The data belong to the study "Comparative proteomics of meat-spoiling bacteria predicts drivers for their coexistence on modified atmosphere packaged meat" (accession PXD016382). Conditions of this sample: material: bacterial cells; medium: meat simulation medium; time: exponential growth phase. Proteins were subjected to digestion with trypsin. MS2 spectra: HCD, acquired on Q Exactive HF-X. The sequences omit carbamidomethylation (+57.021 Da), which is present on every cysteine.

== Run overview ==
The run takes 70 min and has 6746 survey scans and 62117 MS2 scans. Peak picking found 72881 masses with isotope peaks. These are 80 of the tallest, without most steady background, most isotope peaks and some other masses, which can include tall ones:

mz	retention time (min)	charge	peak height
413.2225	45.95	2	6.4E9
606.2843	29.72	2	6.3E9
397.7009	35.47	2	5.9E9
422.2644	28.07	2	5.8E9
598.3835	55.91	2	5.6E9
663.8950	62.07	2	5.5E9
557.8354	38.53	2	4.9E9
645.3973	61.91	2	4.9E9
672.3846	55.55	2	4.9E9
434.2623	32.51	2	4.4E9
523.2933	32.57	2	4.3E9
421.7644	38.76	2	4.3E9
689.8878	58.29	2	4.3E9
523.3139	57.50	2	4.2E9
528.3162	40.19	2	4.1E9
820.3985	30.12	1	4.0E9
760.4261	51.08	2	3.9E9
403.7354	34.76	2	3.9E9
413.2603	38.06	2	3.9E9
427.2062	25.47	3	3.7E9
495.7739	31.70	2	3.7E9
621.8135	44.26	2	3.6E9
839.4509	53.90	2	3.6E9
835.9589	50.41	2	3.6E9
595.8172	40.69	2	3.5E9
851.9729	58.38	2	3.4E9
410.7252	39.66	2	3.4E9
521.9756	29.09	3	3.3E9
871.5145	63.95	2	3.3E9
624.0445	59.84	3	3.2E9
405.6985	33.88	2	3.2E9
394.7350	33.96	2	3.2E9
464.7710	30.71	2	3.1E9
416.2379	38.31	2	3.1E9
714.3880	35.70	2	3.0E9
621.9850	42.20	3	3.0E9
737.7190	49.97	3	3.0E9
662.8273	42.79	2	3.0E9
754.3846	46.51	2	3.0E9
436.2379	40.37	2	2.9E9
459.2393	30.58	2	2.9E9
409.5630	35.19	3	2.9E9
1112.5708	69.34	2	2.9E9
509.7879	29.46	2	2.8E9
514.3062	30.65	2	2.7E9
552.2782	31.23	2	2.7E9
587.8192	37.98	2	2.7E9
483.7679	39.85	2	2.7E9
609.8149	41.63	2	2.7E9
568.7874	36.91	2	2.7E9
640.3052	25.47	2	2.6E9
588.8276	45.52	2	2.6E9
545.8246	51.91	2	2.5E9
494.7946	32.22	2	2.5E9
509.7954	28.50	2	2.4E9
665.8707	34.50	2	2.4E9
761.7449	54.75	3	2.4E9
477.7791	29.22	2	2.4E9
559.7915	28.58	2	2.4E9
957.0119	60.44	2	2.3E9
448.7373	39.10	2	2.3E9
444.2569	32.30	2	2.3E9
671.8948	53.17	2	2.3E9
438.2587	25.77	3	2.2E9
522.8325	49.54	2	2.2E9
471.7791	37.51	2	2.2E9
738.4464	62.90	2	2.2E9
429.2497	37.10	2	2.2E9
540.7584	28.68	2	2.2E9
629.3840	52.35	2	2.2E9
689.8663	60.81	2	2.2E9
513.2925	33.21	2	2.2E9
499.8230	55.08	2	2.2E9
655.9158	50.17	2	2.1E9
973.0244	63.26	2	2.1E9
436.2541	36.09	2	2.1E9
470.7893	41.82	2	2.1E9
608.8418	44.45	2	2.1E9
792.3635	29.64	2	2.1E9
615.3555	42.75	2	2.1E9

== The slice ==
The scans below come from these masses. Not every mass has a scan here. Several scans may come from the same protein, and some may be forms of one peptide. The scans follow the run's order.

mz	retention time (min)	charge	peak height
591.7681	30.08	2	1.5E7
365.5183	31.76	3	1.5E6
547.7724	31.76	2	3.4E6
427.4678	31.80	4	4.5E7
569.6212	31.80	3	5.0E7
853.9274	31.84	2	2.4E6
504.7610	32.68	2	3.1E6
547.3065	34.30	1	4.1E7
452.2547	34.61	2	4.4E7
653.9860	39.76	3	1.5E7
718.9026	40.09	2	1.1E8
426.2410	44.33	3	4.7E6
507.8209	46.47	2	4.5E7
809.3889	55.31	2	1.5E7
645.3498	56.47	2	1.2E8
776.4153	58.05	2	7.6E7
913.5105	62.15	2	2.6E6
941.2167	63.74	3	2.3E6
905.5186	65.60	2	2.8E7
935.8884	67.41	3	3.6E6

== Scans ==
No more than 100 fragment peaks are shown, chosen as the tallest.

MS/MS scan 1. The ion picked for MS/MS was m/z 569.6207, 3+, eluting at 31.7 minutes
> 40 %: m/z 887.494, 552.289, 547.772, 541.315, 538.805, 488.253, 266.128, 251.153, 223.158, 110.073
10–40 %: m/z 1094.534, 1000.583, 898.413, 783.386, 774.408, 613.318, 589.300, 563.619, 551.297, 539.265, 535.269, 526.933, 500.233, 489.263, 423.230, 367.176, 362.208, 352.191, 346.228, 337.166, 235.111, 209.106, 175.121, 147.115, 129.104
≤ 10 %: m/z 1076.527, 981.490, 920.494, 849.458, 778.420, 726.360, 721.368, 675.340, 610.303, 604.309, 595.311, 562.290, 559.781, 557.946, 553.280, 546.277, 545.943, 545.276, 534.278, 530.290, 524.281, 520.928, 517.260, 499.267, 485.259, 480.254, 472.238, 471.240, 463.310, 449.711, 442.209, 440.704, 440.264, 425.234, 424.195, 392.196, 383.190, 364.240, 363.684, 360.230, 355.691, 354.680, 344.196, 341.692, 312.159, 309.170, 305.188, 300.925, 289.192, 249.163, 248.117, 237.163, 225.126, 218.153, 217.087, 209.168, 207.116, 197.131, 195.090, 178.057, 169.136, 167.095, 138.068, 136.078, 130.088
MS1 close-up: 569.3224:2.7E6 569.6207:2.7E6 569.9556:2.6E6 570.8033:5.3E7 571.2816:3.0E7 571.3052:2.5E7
Best candidate: AGHAYIPVDGHTPSER
Estimated probability: 0.99
From: D-alanine--D-alanyl carrier protein ligase (dltA, A0A7Z8G4I0)
Interpreted peaks: 110.073 [imm H], 136.078 [imm Y], 175.121 [y1], 248.117 [b3-H2O], 266.128 [b3], 309.170 [a4], 312.159 [int. PVD], 337.166 [b4], 354.680 [y6-H2O^2], 355.691 [b7^2], 363.684 [y6^2], 383.190 [y7-H2O^2], 392.196 [y7^2], 440.704 [y8-H2O^2], 449.711 [y8^2], 472.238 [a5], 485.259 [int. HAYI], 488.253 [y4], 500.233 [b5], 526.933 [y14^3], 539.265 [y10-NH3^2], 545.943 [y15^3], 547.772 [y10^2], 559.781 [b11^2], 563.619 [precursor-H2O^3], 589.300 [y5], 595.311 [y11-H2O^2], 604.309 [y11^2], 610.303 [b12^2], 613.318 [b6], 721.368 [y13^2], 726.360 [y6], 783.386 [y7], 898.413 [y8], 981.490 [b10], 1076.527 [y10-H2O], 1094.534 [y10]

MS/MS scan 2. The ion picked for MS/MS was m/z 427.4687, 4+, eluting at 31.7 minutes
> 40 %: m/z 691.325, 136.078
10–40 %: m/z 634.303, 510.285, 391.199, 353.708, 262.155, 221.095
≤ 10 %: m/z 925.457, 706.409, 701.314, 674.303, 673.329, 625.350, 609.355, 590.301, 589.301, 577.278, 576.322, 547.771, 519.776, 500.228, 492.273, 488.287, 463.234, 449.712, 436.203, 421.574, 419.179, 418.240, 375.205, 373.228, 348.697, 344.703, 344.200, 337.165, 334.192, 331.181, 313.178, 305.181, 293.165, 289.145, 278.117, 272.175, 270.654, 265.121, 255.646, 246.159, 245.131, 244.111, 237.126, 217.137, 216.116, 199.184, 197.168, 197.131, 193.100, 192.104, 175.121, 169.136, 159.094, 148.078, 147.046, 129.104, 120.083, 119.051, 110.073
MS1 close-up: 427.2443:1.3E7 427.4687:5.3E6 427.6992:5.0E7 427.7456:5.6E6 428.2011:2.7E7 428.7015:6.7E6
Same neutral mass as scan 1, at another charge and at about the same time. Shared peaks include scan 1's b4, b5, y1, y5, y8^2 and y10^2.
Best candidate: AGHAYIPVDGHTPSER
Estimated probability: 0.90
From: D-alanine--D-alanyl carrier protein ligase (dltA, A0A7Z8G4I0)
Interpreted peaks: 110.073 [imm H], 136.078 [imm Y], 175.121 [y1], 337.165 [b4], 391.199 [y3], 449.712 [y8^2], 500.228 [b5], 547.771 [y10^2], 589.301 [y5]
Another precursor seems to contribute: YGGWESR (2+, m/z 427.70): 221.095 [b2], 262.155 [y2], 278.117 [b3], 577.278 [y4], 634.303 [y5], 691.325 [y6]

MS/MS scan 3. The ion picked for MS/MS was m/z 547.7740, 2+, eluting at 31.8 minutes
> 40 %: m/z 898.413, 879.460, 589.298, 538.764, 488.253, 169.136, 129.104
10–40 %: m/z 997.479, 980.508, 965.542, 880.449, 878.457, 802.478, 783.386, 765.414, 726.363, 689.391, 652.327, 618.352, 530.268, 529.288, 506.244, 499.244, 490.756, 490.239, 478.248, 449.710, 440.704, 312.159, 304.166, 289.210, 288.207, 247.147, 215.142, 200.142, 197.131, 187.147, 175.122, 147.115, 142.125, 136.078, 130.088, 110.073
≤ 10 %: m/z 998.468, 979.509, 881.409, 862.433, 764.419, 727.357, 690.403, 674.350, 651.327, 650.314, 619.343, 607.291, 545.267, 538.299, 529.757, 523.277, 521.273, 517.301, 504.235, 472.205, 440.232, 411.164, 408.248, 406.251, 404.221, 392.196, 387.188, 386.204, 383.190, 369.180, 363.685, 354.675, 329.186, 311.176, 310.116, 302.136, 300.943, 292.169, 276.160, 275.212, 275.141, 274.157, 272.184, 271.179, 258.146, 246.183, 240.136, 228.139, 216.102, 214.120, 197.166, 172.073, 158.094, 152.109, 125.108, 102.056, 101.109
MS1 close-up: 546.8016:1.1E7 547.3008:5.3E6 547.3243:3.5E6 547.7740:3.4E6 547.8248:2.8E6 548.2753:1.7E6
Against scan 1, this peptide measures about 612.31 Da lighter. Shared peaks include scan 1's y4, y5, y6, y6^2, y7, y7^2, y8 and y8^2. Moved by the same mass: that scan's b10 to 369.180 (b4 here).
Best candidate: PVDGHTPSER
Estimated probability: 0.99
From: D-alanine--D-alanyl carrier protein ligase (dltA, A0A7Z8G4I0)
Interpreted peaks: 102.056 [imm E], 110.073 [imm H], 158.094 [y1-NH3], 169.136 [a2], 175.122 [y1], 197.131 [b2], 304.166 [y2], 310.116 [int. DGH], 312.159 [b3], 363.685 [y6^2], 369.180 [b4], 383.190 [y7-H2O^2], 387.188 [b8-H2O^2], 392.196 [y7^2], 411.164 [int. DGHT], 440.704 [y8-H2O^2], 449.710 [y8^2], 478.248 [a5], 488.253 [y4], 490.239 [y9-H2O^2], 499.244 [y9^2], 506.244 [b5], 538.764 [precursor-H2O^2], 589.298 [y5], 607.291 [b6], 726.363 [y6], 783.386 [y7], 898.413 [y8], 997.479 [y9]

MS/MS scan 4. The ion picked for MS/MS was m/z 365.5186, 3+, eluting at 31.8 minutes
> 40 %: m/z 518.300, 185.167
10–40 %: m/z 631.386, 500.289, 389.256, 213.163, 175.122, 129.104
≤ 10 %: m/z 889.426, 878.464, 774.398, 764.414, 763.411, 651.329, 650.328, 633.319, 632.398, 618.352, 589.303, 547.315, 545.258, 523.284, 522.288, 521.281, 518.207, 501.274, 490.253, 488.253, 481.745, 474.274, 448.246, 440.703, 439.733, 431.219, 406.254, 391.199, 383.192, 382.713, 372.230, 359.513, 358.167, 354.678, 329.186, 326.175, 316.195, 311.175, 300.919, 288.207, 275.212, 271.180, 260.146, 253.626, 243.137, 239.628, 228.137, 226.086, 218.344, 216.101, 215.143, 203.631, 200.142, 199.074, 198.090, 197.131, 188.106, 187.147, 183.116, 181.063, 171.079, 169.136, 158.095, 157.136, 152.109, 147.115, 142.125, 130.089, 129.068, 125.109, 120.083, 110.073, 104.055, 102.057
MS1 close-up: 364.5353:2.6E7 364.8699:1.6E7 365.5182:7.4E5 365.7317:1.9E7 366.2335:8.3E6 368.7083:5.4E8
Same neutral mass as scan 3, in a different charge state and at about the same time. Shared peaks include scan 3's b2, y1, y4 and y5.
Best candidate: PVDGHTPSER
Estimated probability: 0.50
From: D-alanine--D-alanyl carrier protein ligase (dltA, A0A7Z8G4I0), if the peptide is right
Interpreted peaks: 102.057 [imm E], 110.073 [imm H], 158.095 [y1-NH3], 169.136 [a2], 175.122 [y1], 197.131 [b2], 253.626 [b5^2], 354.678 [y6-H2O^2], 359.513 [precursor-H2O^3], 383.192 [y7-H2O^2], 391.199 [y3], 440.703 [y8-H2O^2], 488.253 [y4], 589.303 [y5]

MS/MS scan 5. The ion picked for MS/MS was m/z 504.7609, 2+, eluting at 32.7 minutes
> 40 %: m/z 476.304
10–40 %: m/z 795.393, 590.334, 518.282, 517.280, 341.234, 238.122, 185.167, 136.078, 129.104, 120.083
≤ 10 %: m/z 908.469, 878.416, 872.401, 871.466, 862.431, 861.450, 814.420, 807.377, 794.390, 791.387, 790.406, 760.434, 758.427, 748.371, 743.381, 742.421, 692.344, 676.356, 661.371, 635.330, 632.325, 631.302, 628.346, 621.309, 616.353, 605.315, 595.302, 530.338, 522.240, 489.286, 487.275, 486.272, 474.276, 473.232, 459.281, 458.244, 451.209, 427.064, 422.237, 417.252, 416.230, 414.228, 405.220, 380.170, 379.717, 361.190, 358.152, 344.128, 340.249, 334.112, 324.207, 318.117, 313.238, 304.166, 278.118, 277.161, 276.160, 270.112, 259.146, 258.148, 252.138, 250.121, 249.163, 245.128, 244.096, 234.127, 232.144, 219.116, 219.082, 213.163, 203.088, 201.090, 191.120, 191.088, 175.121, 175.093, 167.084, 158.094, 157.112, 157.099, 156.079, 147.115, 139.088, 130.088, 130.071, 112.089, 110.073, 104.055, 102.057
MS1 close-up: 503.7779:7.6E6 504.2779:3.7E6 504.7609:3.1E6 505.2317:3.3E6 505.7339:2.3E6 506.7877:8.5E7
Best candidate: M[+15.9949]TETIIER
Estimated probability: 0.80
From: D-alanine--D-alanyl carrier protein ligase (dltA, A0A7Z8G4I0), if the peptide is right
Interpreted peaks: 102.057 [imm E], 104.055 [imm M], 112.089 [imm R-NH3], 157.112 [y1-H2O], 158.094 [y1-NH3], 175.121 [y1], 304.166 [y2], 417.252 [y3], 422.237 [y7-H2O^2], 530.338 [y4], 742.421 [y6-H2O], 760.434 [y6]
Another precursor seems to contribute: MADAM[+15.9949]IEGR (2+, m/z 505.23): 203.088 [b2], 232.144 [y2], 318.117 [b3], 361.190 [y3], 474.276 [y4], 621.309 [y5], 807.377 [y7], 878.416 [y8]

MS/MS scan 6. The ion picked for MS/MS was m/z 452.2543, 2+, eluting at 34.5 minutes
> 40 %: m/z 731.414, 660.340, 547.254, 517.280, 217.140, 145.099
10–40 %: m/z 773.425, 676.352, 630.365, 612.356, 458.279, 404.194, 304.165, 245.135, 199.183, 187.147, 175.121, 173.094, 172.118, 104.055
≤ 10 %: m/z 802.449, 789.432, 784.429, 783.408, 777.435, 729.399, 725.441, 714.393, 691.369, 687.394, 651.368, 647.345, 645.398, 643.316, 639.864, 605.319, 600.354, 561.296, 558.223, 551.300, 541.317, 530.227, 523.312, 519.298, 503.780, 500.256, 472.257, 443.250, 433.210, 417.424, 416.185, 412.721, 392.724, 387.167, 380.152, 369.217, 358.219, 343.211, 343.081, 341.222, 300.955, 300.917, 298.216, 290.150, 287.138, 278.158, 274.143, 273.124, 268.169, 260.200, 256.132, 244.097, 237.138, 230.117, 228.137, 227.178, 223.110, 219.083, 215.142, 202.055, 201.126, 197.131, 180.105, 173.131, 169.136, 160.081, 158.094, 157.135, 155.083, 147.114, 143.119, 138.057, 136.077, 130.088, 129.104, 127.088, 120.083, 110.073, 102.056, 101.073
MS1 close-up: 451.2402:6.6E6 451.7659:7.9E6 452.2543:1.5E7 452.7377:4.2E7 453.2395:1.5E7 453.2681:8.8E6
Best candidate: TATLLNDR
Estimated probability: 0.99
From: D-alanine--D-alanyl carrier protein ligase (dltA, A0A7Z8G4I0)
Interpreted peaks: 145.099 [a2], 155.083 [b2-H2O], 158.094 [y1-NH3], 173.094 [b2], 175.121 [y1], 256.132 [b3-H2O], 273.124 [y2-NH3], 274.143 [b3], 290.150 [y2], 341.222 [int. LLN], 369.217 [b4-H2O], 387.167 [y3-NH3], 392.724 [y7-H2O^2], 404.194 [y3], 443.250 [precursor-H2O^2], 500.256 [y4-NH3], 517.280 [y4], 612.356 [y5-H2O], 630.365 [y5], 714.393 [y6-NH3], 731.414 [y6], 802.449 [y7]
Another precursor seems to contribute: MLINEER (2+, m/z 452.74): 245.135 [b2], 304.165 [y2], 358.219 [b3], 433.210 [y3], 547.254 [y4], 660.340 [y5], 773.425 [y6]

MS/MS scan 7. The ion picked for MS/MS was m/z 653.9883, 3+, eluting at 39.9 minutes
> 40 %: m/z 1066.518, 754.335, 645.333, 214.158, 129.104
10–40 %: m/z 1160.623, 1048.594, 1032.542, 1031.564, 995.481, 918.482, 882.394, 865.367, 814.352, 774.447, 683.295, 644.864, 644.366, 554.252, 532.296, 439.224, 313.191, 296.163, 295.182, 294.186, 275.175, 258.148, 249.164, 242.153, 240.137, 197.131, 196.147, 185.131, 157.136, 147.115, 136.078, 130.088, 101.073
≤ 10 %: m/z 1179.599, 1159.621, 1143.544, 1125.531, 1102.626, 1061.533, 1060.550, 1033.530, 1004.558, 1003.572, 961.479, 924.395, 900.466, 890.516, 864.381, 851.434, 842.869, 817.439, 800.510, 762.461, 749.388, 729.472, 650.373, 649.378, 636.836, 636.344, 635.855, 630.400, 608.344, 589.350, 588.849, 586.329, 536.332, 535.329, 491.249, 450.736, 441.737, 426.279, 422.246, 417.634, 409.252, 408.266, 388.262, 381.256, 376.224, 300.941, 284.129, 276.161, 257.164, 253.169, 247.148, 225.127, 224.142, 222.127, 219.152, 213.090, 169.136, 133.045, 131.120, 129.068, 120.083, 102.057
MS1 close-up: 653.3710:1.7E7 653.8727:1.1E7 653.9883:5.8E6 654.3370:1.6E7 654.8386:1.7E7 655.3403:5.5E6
Best candidate: KISEQYPDAICYDAGTK isolated at M+1
Estimated probability: 0.75
From: D-alanine--D-alanyl carrier protein ligase (dltA, A0A7Z8G4I0), if the peptide is right
Interpreted peaks: 101.073 [imm Q], 102.057 [imm E], 129.104 [y1-H2O], 130.088 [y1-NH3], 133.045 [imm C(cam)], 136.078 [imm Y], 147.115 [y1], 376.224 [y4], 491.249 [y5], 586.329 [b5], 749.388 [b6], 814.352 [y7], 961.479 [b8]

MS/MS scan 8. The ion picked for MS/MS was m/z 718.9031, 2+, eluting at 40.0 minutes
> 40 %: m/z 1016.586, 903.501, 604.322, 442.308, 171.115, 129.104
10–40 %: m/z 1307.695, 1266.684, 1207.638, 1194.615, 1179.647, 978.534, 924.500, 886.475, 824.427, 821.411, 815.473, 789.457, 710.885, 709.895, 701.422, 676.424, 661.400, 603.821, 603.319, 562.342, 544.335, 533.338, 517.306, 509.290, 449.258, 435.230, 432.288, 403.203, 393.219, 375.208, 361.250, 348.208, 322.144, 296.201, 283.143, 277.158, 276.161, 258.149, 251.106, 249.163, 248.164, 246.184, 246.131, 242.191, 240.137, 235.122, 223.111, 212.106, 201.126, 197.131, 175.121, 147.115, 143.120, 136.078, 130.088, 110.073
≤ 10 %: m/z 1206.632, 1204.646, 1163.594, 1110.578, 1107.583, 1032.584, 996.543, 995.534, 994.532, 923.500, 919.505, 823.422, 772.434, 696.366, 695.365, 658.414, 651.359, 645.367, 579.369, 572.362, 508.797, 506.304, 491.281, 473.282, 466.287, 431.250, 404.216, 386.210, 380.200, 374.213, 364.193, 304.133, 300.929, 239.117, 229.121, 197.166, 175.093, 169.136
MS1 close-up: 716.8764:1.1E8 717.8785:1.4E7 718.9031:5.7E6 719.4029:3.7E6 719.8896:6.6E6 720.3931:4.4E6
Best candidate: VASYLNQQTALTK
Estimated probability: 0.99
From: D-alanine--D-alanyl carrier protein ligase (dltA, A0A7Z8G4I0)
Interpreted peaks: 129.104 [y1-H2O], 130.088 [y1-NH3], 136.078 [imm Y], 143.120 [a2], 147.115 [y1], 171.115 [b2], 240.137 [b3-H2O], 248.164 [y2], 258.149 [b3], 304.133 [int. ASY-H2O], 322.144 [int. ASY], 361.250 [y3], 364.193 [int. SYL], 403.203 [b4-H2O], 432.288 [y4], 435.230 [int. ASYL], 508.797 [y9^2], 533.338 [y5], 661.400 [y6], 709.895 [precursor-H2O^2], 772.434 [y7-NH3], 789.457 [y7], 886.475 [y8-NH3], 903.501 [y8], 1016.586 [y9], 1179.647 [y10], 1266.684 [y11]
Another precursor seems to contribute: KLSEYGLQLQEK (2+, m/z 718.40): 242.191 [b2], 276.161 [y2], 517.306 [y4], 645.367 [y5], 815.473 [y7], 919.505 [b8], 978.534 [y8], 1032.584 [b9], 1107.583 [y9], 1194.615 [y10], 1307.695 [y11]

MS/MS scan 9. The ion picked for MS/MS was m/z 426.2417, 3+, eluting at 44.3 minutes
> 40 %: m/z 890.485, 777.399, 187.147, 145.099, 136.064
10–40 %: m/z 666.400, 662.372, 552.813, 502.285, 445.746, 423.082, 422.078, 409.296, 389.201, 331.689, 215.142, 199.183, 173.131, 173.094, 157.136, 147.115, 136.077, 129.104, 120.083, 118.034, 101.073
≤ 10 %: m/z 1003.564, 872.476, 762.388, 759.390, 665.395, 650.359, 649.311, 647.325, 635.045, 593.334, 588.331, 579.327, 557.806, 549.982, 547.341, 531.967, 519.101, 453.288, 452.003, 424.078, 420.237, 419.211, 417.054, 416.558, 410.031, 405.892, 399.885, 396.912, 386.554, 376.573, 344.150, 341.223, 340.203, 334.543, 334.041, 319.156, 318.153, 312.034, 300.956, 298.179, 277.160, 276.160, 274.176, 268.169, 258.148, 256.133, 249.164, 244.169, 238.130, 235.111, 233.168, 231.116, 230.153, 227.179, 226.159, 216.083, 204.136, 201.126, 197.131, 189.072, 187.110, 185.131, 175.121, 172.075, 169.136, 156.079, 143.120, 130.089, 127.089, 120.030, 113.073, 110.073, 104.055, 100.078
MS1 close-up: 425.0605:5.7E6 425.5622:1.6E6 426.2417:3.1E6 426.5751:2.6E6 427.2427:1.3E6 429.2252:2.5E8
Against scan 6, the neutral mass is about 373.21 Da heavier. The peaks in common include that scan's b2. Shifted by that mass: that scan's y3 to 777.399 (y6 here), y4 to 890.485 (y7 here), y5 to 1003.564 (y8 here).
Best candidate: TATLLN[+0.9840]DRFPK
Estimated probability: 0.99
From: D-alanine--D-alanyl carrier protein ligase (dltA, A0A7Z8G4I0)
Interpreted peaks: 120.083 [imm F], 129.104 [y1-H2O], 130.089 [y1-NH3], 145.099 [a2], 147.115 [y1], 173.094 [b2], 226.159 [y2-H2O], 244.169 [y2], 256.133 [b3-H2O], 274.176 [y4^2], 331.689 [y5^2], 344.150 [int. LN[+0.9840]D], 389.201 [y6^2], 419.211 [int. DRF], 420.237 [precursor-H2O^3], 445.746 [y7^2], 502.285 [y8^2], 547.341 [y4], 552.813 [y9^2], 579.327 [y10-H2O^2], 588.331 [y10^2], 662.372 [y5], 759.390 [y6-H2O], 777.399 [y6], 872.476 [y7-H2O], 890.485 [y7], 1003.564 [y8]

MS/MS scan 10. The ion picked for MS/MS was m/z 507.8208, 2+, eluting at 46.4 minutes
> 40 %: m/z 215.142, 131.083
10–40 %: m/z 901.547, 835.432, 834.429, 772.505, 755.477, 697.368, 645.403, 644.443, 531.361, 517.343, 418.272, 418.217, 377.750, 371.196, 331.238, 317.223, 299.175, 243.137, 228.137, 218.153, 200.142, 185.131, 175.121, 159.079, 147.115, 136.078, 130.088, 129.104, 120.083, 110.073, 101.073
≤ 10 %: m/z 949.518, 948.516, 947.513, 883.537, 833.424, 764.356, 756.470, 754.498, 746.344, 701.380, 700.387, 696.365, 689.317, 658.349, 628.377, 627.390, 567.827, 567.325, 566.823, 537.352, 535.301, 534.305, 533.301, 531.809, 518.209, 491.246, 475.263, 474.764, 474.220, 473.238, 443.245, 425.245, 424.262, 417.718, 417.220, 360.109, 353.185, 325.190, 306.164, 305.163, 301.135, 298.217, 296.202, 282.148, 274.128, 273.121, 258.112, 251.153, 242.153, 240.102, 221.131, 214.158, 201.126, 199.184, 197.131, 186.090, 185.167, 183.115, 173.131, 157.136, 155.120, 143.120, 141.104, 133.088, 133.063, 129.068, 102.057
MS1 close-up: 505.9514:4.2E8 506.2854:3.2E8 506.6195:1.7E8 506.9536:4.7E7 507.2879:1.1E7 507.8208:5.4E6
Best candidate: LEQIISIAK
Estimated probability: 0.99
From: D-alanine--D-alanyl carrier protein ligase (dltA, A0A7Z8G4I0)
Interpreted peaks: 101.073 [imm Q], 102.057 [imm E], 129.104 [y1-H2O], 130.088 [y1-NH3], 147.115 [y1], 200.142 [y2-H2O], 201.126 [y2-NH3], 215.142 [a2], 218.153 [y2], 243.137 [b2], 331.238 [y3], 353.185 [b3-H2O], 371.196 [b3], 377.750 [y7-H2O^2], 418.272 [y4], 531.361 [y5], 644.443 [y6], 754.498 [y7-H2O], 755.477 [y7-NH3], 772.505 [y7], 883.537 [y8-H2O], 901.547 [y8]

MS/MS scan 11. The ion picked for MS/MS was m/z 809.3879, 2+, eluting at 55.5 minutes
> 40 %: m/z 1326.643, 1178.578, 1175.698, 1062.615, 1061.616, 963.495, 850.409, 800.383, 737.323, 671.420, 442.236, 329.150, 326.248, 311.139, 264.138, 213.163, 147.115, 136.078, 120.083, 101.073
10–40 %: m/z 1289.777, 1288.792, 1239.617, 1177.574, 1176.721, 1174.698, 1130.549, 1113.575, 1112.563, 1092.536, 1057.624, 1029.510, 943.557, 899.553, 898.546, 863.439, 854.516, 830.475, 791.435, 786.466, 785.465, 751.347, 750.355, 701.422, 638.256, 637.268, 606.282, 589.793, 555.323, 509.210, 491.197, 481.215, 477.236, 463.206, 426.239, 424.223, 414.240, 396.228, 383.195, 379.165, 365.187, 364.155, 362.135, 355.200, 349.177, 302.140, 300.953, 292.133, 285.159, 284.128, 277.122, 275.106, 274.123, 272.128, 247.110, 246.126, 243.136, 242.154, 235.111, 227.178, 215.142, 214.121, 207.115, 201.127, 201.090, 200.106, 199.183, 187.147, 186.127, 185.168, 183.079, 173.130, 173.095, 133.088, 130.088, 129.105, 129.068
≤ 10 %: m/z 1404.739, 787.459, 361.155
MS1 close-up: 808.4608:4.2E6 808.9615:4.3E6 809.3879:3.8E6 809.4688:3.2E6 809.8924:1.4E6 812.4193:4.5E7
Best candidate: QYSFELLMEQSDK
Estimated probability: 0.99
From: D-alanine--D-alanyl carrier protein ligase (dltA, A0A7Z8G4I0)
Interpreted peaks: 101.073 [a1], 120.083 [imm F], 129.105 [y1-H2O], 130.088 [y1-NH3], 136.078 [imm Y], 147.115 [y1], 264.138 [a2], 274.123 [b2-H2O], 275.106 [b2-NH3], 292.133 [b2], 349.177 [y3], 361.155 [b3-H2O], 362.135 [b3-NH3], 364.155 [int. SFE], 379.165 [b3], 477.236 [y4], 509.210 [b4-NH3], 606.282 [y5], 637.268 [b5-H2O], 638.256 [b5-NH3], 737.323 [y6], 750.355 [b6-H2O], 800.383 [precursor-H2O^2], 850.409 [y7], 863.439 [b7-H2O], 963.495 [y8], 1092.536 [y9], 1239.617 [y10], 1326.643 [y11]

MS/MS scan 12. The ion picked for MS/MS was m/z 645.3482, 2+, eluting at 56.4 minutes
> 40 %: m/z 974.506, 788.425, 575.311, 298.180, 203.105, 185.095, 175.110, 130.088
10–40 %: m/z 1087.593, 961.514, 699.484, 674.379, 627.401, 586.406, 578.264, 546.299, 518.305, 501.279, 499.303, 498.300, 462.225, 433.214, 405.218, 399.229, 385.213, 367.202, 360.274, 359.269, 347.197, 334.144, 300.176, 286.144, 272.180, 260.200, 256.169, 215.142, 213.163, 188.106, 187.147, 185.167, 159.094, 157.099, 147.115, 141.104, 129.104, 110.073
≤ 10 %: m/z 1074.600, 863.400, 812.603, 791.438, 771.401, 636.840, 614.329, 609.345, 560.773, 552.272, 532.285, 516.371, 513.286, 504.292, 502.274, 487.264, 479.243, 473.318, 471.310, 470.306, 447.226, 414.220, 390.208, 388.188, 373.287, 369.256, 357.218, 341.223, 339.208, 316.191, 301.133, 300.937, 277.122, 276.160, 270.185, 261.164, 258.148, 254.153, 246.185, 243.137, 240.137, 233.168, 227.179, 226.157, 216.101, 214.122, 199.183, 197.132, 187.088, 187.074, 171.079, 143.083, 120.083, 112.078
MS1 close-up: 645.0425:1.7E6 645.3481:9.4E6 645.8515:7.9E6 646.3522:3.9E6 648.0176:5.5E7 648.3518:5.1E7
Best candidate: TTLWNVLDAEK
Estimated probability: 0.99
From: D-alanine--D-alanyl carrier protein ligase (dltA, A0A7Z8G4I0)
Interpreted peaks: 129.104 [y1-H2O], 130.088 [y1-NH3], 147.115 [y1], 159.094 [imm W], 175.110 [a2], 185.095 [b2-H2O], 185.167 [int. VL-CO], 187.074 [int. DA], 187.147 [int. TL-CO], 197.132 [int. TL-H2O], 203.105 [b2], 213.163 [int. VL], 214.122 [int. NV], 215.142 [int. TL], 258.148 [y2-H2O], 272.180 [int. LW-CO], 276.160 [y2], 298.180 [b3-H2O], 300.176 [int. LW], 301.133 [int. WN], 316.191 [b3], 347.197 [y3], 399.229 [int. VLDA], 414.220 [int. LWN], 462.225 [y4], 479.243 [y8-NH3^2], 502.274 [b4], 513.286 [int. LWNV], 575.311 [y5], 636.840 [precursor-NH3^2], 674.379 [y6], 771.401 [y7-NH3], 788.425 [y7], 974.506 [y8], 1087.593 [y9]

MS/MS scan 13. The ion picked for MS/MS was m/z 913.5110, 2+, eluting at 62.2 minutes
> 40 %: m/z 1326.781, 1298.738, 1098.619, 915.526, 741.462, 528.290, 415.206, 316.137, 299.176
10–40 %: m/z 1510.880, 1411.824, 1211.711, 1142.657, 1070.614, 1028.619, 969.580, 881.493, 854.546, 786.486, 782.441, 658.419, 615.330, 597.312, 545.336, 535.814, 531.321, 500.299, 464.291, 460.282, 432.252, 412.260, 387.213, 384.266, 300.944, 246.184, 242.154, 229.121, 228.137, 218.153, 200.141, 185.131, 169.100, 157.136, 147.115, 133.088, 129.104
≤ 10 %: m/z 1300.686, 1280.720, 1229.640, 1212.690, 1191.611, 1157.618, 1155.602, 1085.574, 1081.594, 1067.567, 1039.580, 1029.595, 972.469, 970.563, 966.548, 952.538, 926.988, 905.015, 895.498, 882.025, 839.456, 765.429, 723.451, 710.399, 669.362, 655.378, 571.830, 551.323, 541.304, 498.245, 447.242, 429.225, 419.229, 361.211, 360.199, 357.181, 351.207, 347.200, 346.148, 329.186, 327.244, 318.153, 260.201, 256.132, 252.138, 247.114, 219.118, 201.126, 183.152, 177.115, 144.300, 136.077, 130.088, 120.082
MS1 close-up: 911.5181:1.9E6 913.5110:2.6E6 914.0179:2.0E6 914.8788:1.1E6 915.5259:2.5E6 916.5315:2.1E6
Best candidate: PAM[+15.9949]VISIEDLPIALEAK
Estimated probability: 0.99
From: D-alanine--D-alanyl carrier protein ligase (dltA, A0A7Z8G4I0)
Interpreted peaks: 129.104 [y1-H2O], 130.088 [y1-NH3], 147.115 [y1], 157.136 [int. IA-CO], 169.100 [b2], 185.131 [int. IA], 200.141 [y2-H2O], 201.126 [y2-NH3], 218.153 [y2], 219.118 [int. M[+15.9949]V-CO], 229.121 [int. DL], 247.114 [int. M[+15.9949]V], 252.138 [b3-CH4SO], 316.137 [b3], 318.153 [int. AM[+15.9949]V], 329.186 [y3-H2O], 347.200 [y3], 351.207 [b4-CH4SO], 360.199 [int. M[+15.9949]VI], 387.213 [a4], 415.206 [b4], 460.282 [y4], 464.291 [b5-CH4SO], 500.299 [a5], 528.290 [b5], 531.321 [y5], 541.304 [y10-NH3^2], 551.323 [b6-CH4SO], 597.312 [b6-H2O], 615.330 [b6], 710.399 [b7-H2O], 723.451 [y7-H2O], 741.462 [y7], 854.546 [y8], 969.580 [y9], 1067.567 [b10-H2O], 1081.594 [y10-NH3], 1085.574 [b10], 1098.619 [y10], 1211.711 [y11], 1280.720 [y12-H2O], 1298.738 [y12], 1411.824 [y13], 1510.880 [y14]

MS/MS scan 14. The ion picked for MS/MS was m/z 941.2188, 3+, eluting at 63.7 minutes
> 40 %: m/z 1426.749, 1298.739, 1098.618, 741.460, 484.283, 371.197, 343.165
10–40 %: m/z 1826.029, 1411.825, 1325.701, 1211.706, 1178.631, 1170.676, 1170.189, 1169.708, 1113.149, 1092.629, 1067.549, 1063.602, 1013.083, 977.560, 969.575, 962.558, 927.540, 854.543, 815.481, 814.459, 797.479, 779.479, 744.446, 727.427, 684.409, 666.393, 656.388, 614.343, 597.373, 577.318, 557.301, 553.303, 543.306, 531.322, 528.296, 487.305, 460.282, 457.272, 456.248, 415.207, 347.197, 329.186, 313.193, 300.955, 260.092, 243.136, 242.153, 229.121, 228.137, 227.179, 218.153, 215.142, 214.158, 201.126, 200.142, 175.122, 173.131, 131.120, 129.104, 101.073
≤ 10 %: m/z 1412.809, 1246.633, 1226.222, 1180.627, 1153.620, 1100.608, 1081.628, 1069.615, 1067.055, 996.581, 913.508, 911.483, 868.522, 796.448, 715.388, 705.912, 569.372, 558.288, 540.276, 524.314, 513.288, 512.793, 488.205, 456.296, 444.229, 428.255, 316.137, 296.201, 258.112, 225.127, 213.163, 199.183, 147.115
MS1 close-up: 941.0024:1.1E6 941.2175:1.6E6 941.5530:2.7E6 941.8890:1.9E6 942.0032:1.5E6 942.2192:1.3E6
Relative to scan 13, this peptide measures about 995.63 Da heavier. Recurring here: scan 13's y5, y7, y8, y9, y10, y11, y12 and y13.
Best candidate: LEQIISIAKPAM[+15.9949]VISIEDLPIALEAK
Estimated probability: 0.99
From: D-alanine--D-alanyl carrier protein ligase (dltA, A0A7Z8G4I0)
Interpreted peaks: 101.073 [imm Q], 129.104 [y1-H2O], 147.115 [y1], 199.183 [int. II-CO], 200.142 [y2-H2O], 201.126 [y2-NH3], 213.163 [int. VI], 214.158 [int. QI-CO], 215.142 [a2], 218.153 [y2], 225.127 [b2-H2O], 227.179 [int. II], 242.153 [int. QI], 243.136 [b2], 258.112 [int. EQ], 316.137 [int. PAM[+15.9949]], 329.186 [y3-H2O], 347.197 [y3], 371.197 [b3], 415.207 [int. PAM[+15.9949]V], 460.282 [y4], 484.283 [b4], 524.314 [int. PIALE], 528.296 [int. PAM[+15.9949]VI], 531.322 [y5], 569.372 [a5], 597.373 [b5], 656.388 [b12^2], 666.393 [b6-H2O], 684.409 [b6], 705.912 [b13^2], 741.460 [y7], 779.479 [b7-H2O], 797.479 [b7], 854.543 [y8], 868.522 [b8], 913.508 [y17^2], 969.575 [y9], 977.560 [y18^2], 1013.083 [y19^2], 1069.615 [y20^2], 1098.618 [y10], 1113.149 [y21^2], 1211.706 [y11], 1226.222 [y23^2], 1298.739 [y12], 1411.825 [y13], 1826.029 [y17]
Another precursor seems to contribute: DLNITFDTFAGTVQAIR (2+, m/z 941.49): 175.122 [y1], 229.121 [b2], 343.165 [b3], 456.248 [b4], 487.305 [y4], 557.301 [b5], 744.446 [y7], 815.481 [y8], 962.558 [y9], 1063.602 [y10], 1178.631 [y11], 1325.701 [y12], 1426.749 [y13]

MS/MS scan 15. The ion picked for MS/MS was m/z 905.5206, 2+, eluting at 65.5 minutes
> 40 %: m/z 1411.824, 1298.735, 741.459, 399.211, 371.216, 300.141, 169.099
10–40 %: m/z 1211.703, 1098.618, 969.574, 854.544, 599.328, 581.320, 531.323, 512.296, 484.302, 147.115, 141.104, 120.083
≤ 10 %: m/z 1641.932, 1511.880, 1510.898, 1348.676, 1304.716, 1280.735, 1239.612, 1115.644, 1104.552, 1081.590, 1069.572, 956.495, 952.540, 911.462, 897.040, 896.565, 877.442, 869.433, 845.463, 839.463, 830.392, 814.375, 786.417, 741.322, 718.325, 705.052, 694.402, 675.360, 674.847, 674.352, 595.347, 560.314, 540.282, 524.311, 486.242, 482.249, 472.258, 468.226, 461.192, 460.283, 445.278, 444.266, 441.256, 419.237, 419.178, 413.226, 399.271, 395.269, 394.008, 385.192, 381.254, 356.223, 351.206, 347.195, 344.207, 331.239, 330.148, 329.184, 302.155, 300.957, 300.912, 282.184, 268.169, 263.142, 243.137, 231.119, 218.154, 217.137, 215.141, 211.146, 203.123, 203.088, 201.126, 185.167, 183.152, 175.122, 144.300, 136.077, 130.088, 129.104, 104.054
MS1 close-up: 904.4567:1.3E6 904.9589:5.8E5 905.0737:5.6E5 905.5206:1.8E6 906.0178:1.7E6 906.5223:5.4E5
Against scan 13, the neutral mass is about 15.98 Da lighter. Shared peaks include scan 13's y7, y8, y9, y10, y11, y12, y13 and y14. Shifted by that mass: that scan's b5 to 512.296, b10 to 1069.572.
Best candidate: PAMVISIEDLPIALEAK
Estimated probability: 0.99
From: D-alanine--D-alanyl carrier protein ligase (dltA, A0A7Z8G4I0)
Interpreted peaks: 104.054 [imm M], 129.104 [y1-H2O], 130.088 [y1-NH3], 141.104 [a2], 147.115 [y1], 169.099 [b2], 183.152 [int. LP-CO], 201.126 [y2-NH3], 203.088 [int. AM], 203.123 [int. MV-CO], 211.146 [int. LP], 215.141 [int. IE-CO], 218.154 [y2], 231.119 [int. MV], 243.137 [int. IE], 282.184 [int. PIA], 300.141 [b3], 302.155 [int. AMV], 329.184 [y3-H2O], 344.207 [int. MVI], 347.195 [y3], 371.216 [a4], 395.269 [int. LPIA], 399.211 [b4], 460.283 [y4], 484.302 [a5], 512.296 [b5], 524.311 [int. PIALE], 531.323 [y5], 581.320 [b6-H2O], 599.328 [b6], 694.402 [b7-H2O], 741.459 [y7], 854.544 [y8], 952.540 [y9-NH3], 956.495 [b9], 969.574 [y9], 1069.572 [b10], 1081.590 [y10-NH3], 1098.618 [y10], 1211.703 [y11], 1280.735 [y12-H2O], 1298.735 [y12], 1411.824 [y13], 1510.898 [y14], 1641.932 [y15]

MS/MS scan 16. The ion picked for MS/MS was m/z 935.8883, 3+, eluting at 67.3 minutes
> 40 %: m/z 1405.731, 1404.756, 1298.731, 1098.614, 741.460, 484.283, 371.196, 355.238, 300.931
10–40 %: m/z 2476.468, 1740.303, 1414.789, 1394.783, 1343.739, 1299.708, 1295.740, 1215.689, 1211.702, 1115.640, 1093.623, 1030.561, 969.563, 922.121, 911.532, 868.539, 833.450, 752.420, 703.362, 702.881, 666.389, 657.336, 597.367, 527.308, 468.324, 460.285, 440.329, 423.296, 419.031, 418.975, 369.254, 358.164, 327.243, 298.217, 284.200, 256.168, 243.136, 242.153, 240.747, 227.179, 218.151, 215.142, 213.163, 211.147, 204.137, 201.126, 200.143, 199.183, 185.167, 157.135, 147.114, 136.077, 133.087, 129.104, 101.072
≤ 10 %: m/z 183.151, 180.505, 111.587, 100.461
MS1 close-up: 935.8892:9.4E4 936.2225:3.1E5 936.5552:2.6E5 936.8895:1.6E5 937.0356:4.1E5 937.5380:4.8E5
Relative to scan 14, the neutral mass is about 15.99 Da lighter. Recurring here: that scan's y1, y2, y4, y7, y9, y10, y11 and y12.
Best candidate: LEQIISIAKPAMVISIEDLPIALEAK
Estimated probability: 0.99
From: D-alanine--D-alanyl carrier protein ligase (dltA, A0A7Z8G4I0)
Interpreted peaks: 101.072 [imm Q], 129.104 [y1-H2O], 147.114 [y1], 200.143 [y2-H2O], 201.126 [y2-NH3], 215.142 [a2], 218.151 [y2], 243.136 [b2], 298.217 [int. IAL], 355.238 [int. QII], 358.164 [int. IED], 371.196 [b3], 460.285 [y4], 484.283 [b4], 597.367 [b5], 666.389 [b6-H2O], 741.460 [y7], 969.563 [y9], 1098.614 [y10], 1211.702 [y11], 1295.740 [b12], 1298.731 [y12], 1394.783 [y13-NH3]

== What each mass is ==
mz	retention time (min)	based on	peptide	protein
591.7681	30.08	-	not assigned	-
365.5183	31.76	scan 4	PVDGHTPSER (uncertain)	dltA, if the peptide is right
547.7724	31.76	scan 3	PVDGHTPSER	dltA
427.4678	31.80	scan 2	AGHAYIPVDGHTPSER	dltA
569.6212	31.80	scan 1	AGHAYIPVDGHTPSER	dltA
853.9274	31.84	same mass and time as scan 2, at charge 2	AGHAYIPVDGHTPSER	dltA
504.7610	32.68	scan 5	M[+15.9949]TETIIER (uncertain)	dltA, if the peptide is right
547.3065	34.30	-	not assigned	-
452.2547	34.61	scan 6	TATLLNDR	dltA
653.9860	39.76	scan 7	KISEQYPDAICYDAGTK isolated at M+1 (uncertain)	dltA, if the peptide is right
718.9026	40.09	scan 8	VASYLNQQTALTK	dltA
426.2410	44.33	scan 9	TATLLN[+0.9840]DRFPK	dltA
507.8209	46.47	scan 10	LEQIISIAK	dltA
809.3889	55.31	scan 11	QYSFELLMEQSDK	dltA
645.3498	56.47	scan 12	TTLWNVLDAEK	dltA
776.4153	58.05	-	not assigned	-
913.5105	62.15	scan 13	PAM[+15.9949]VISIEDLPIALEAK	dltA
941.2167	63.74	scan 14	LEQIISIAKPAM[+15.9949]VISIEDLPIALEAK	dltA
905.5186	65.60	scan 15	PAMVISIEDLPIALEAK	dltA
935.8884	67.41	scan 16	LEQIISIAKPAMVISIEDLPIALEAK	dltA

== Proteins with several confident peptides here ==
- Scans 1, 2, 3, 6, 8, 9, 10, 11, 12, 13, 14, 15 and 16: 10 peptides of D-alanine--D-alanyl carrier protein ligase (dltA, A0A7Z8G4I0). These scans cover residues 28-53, 77-118, 125-135 and 281-291 of its 508 residues. Scans 4, 5 and 7 may belong here too.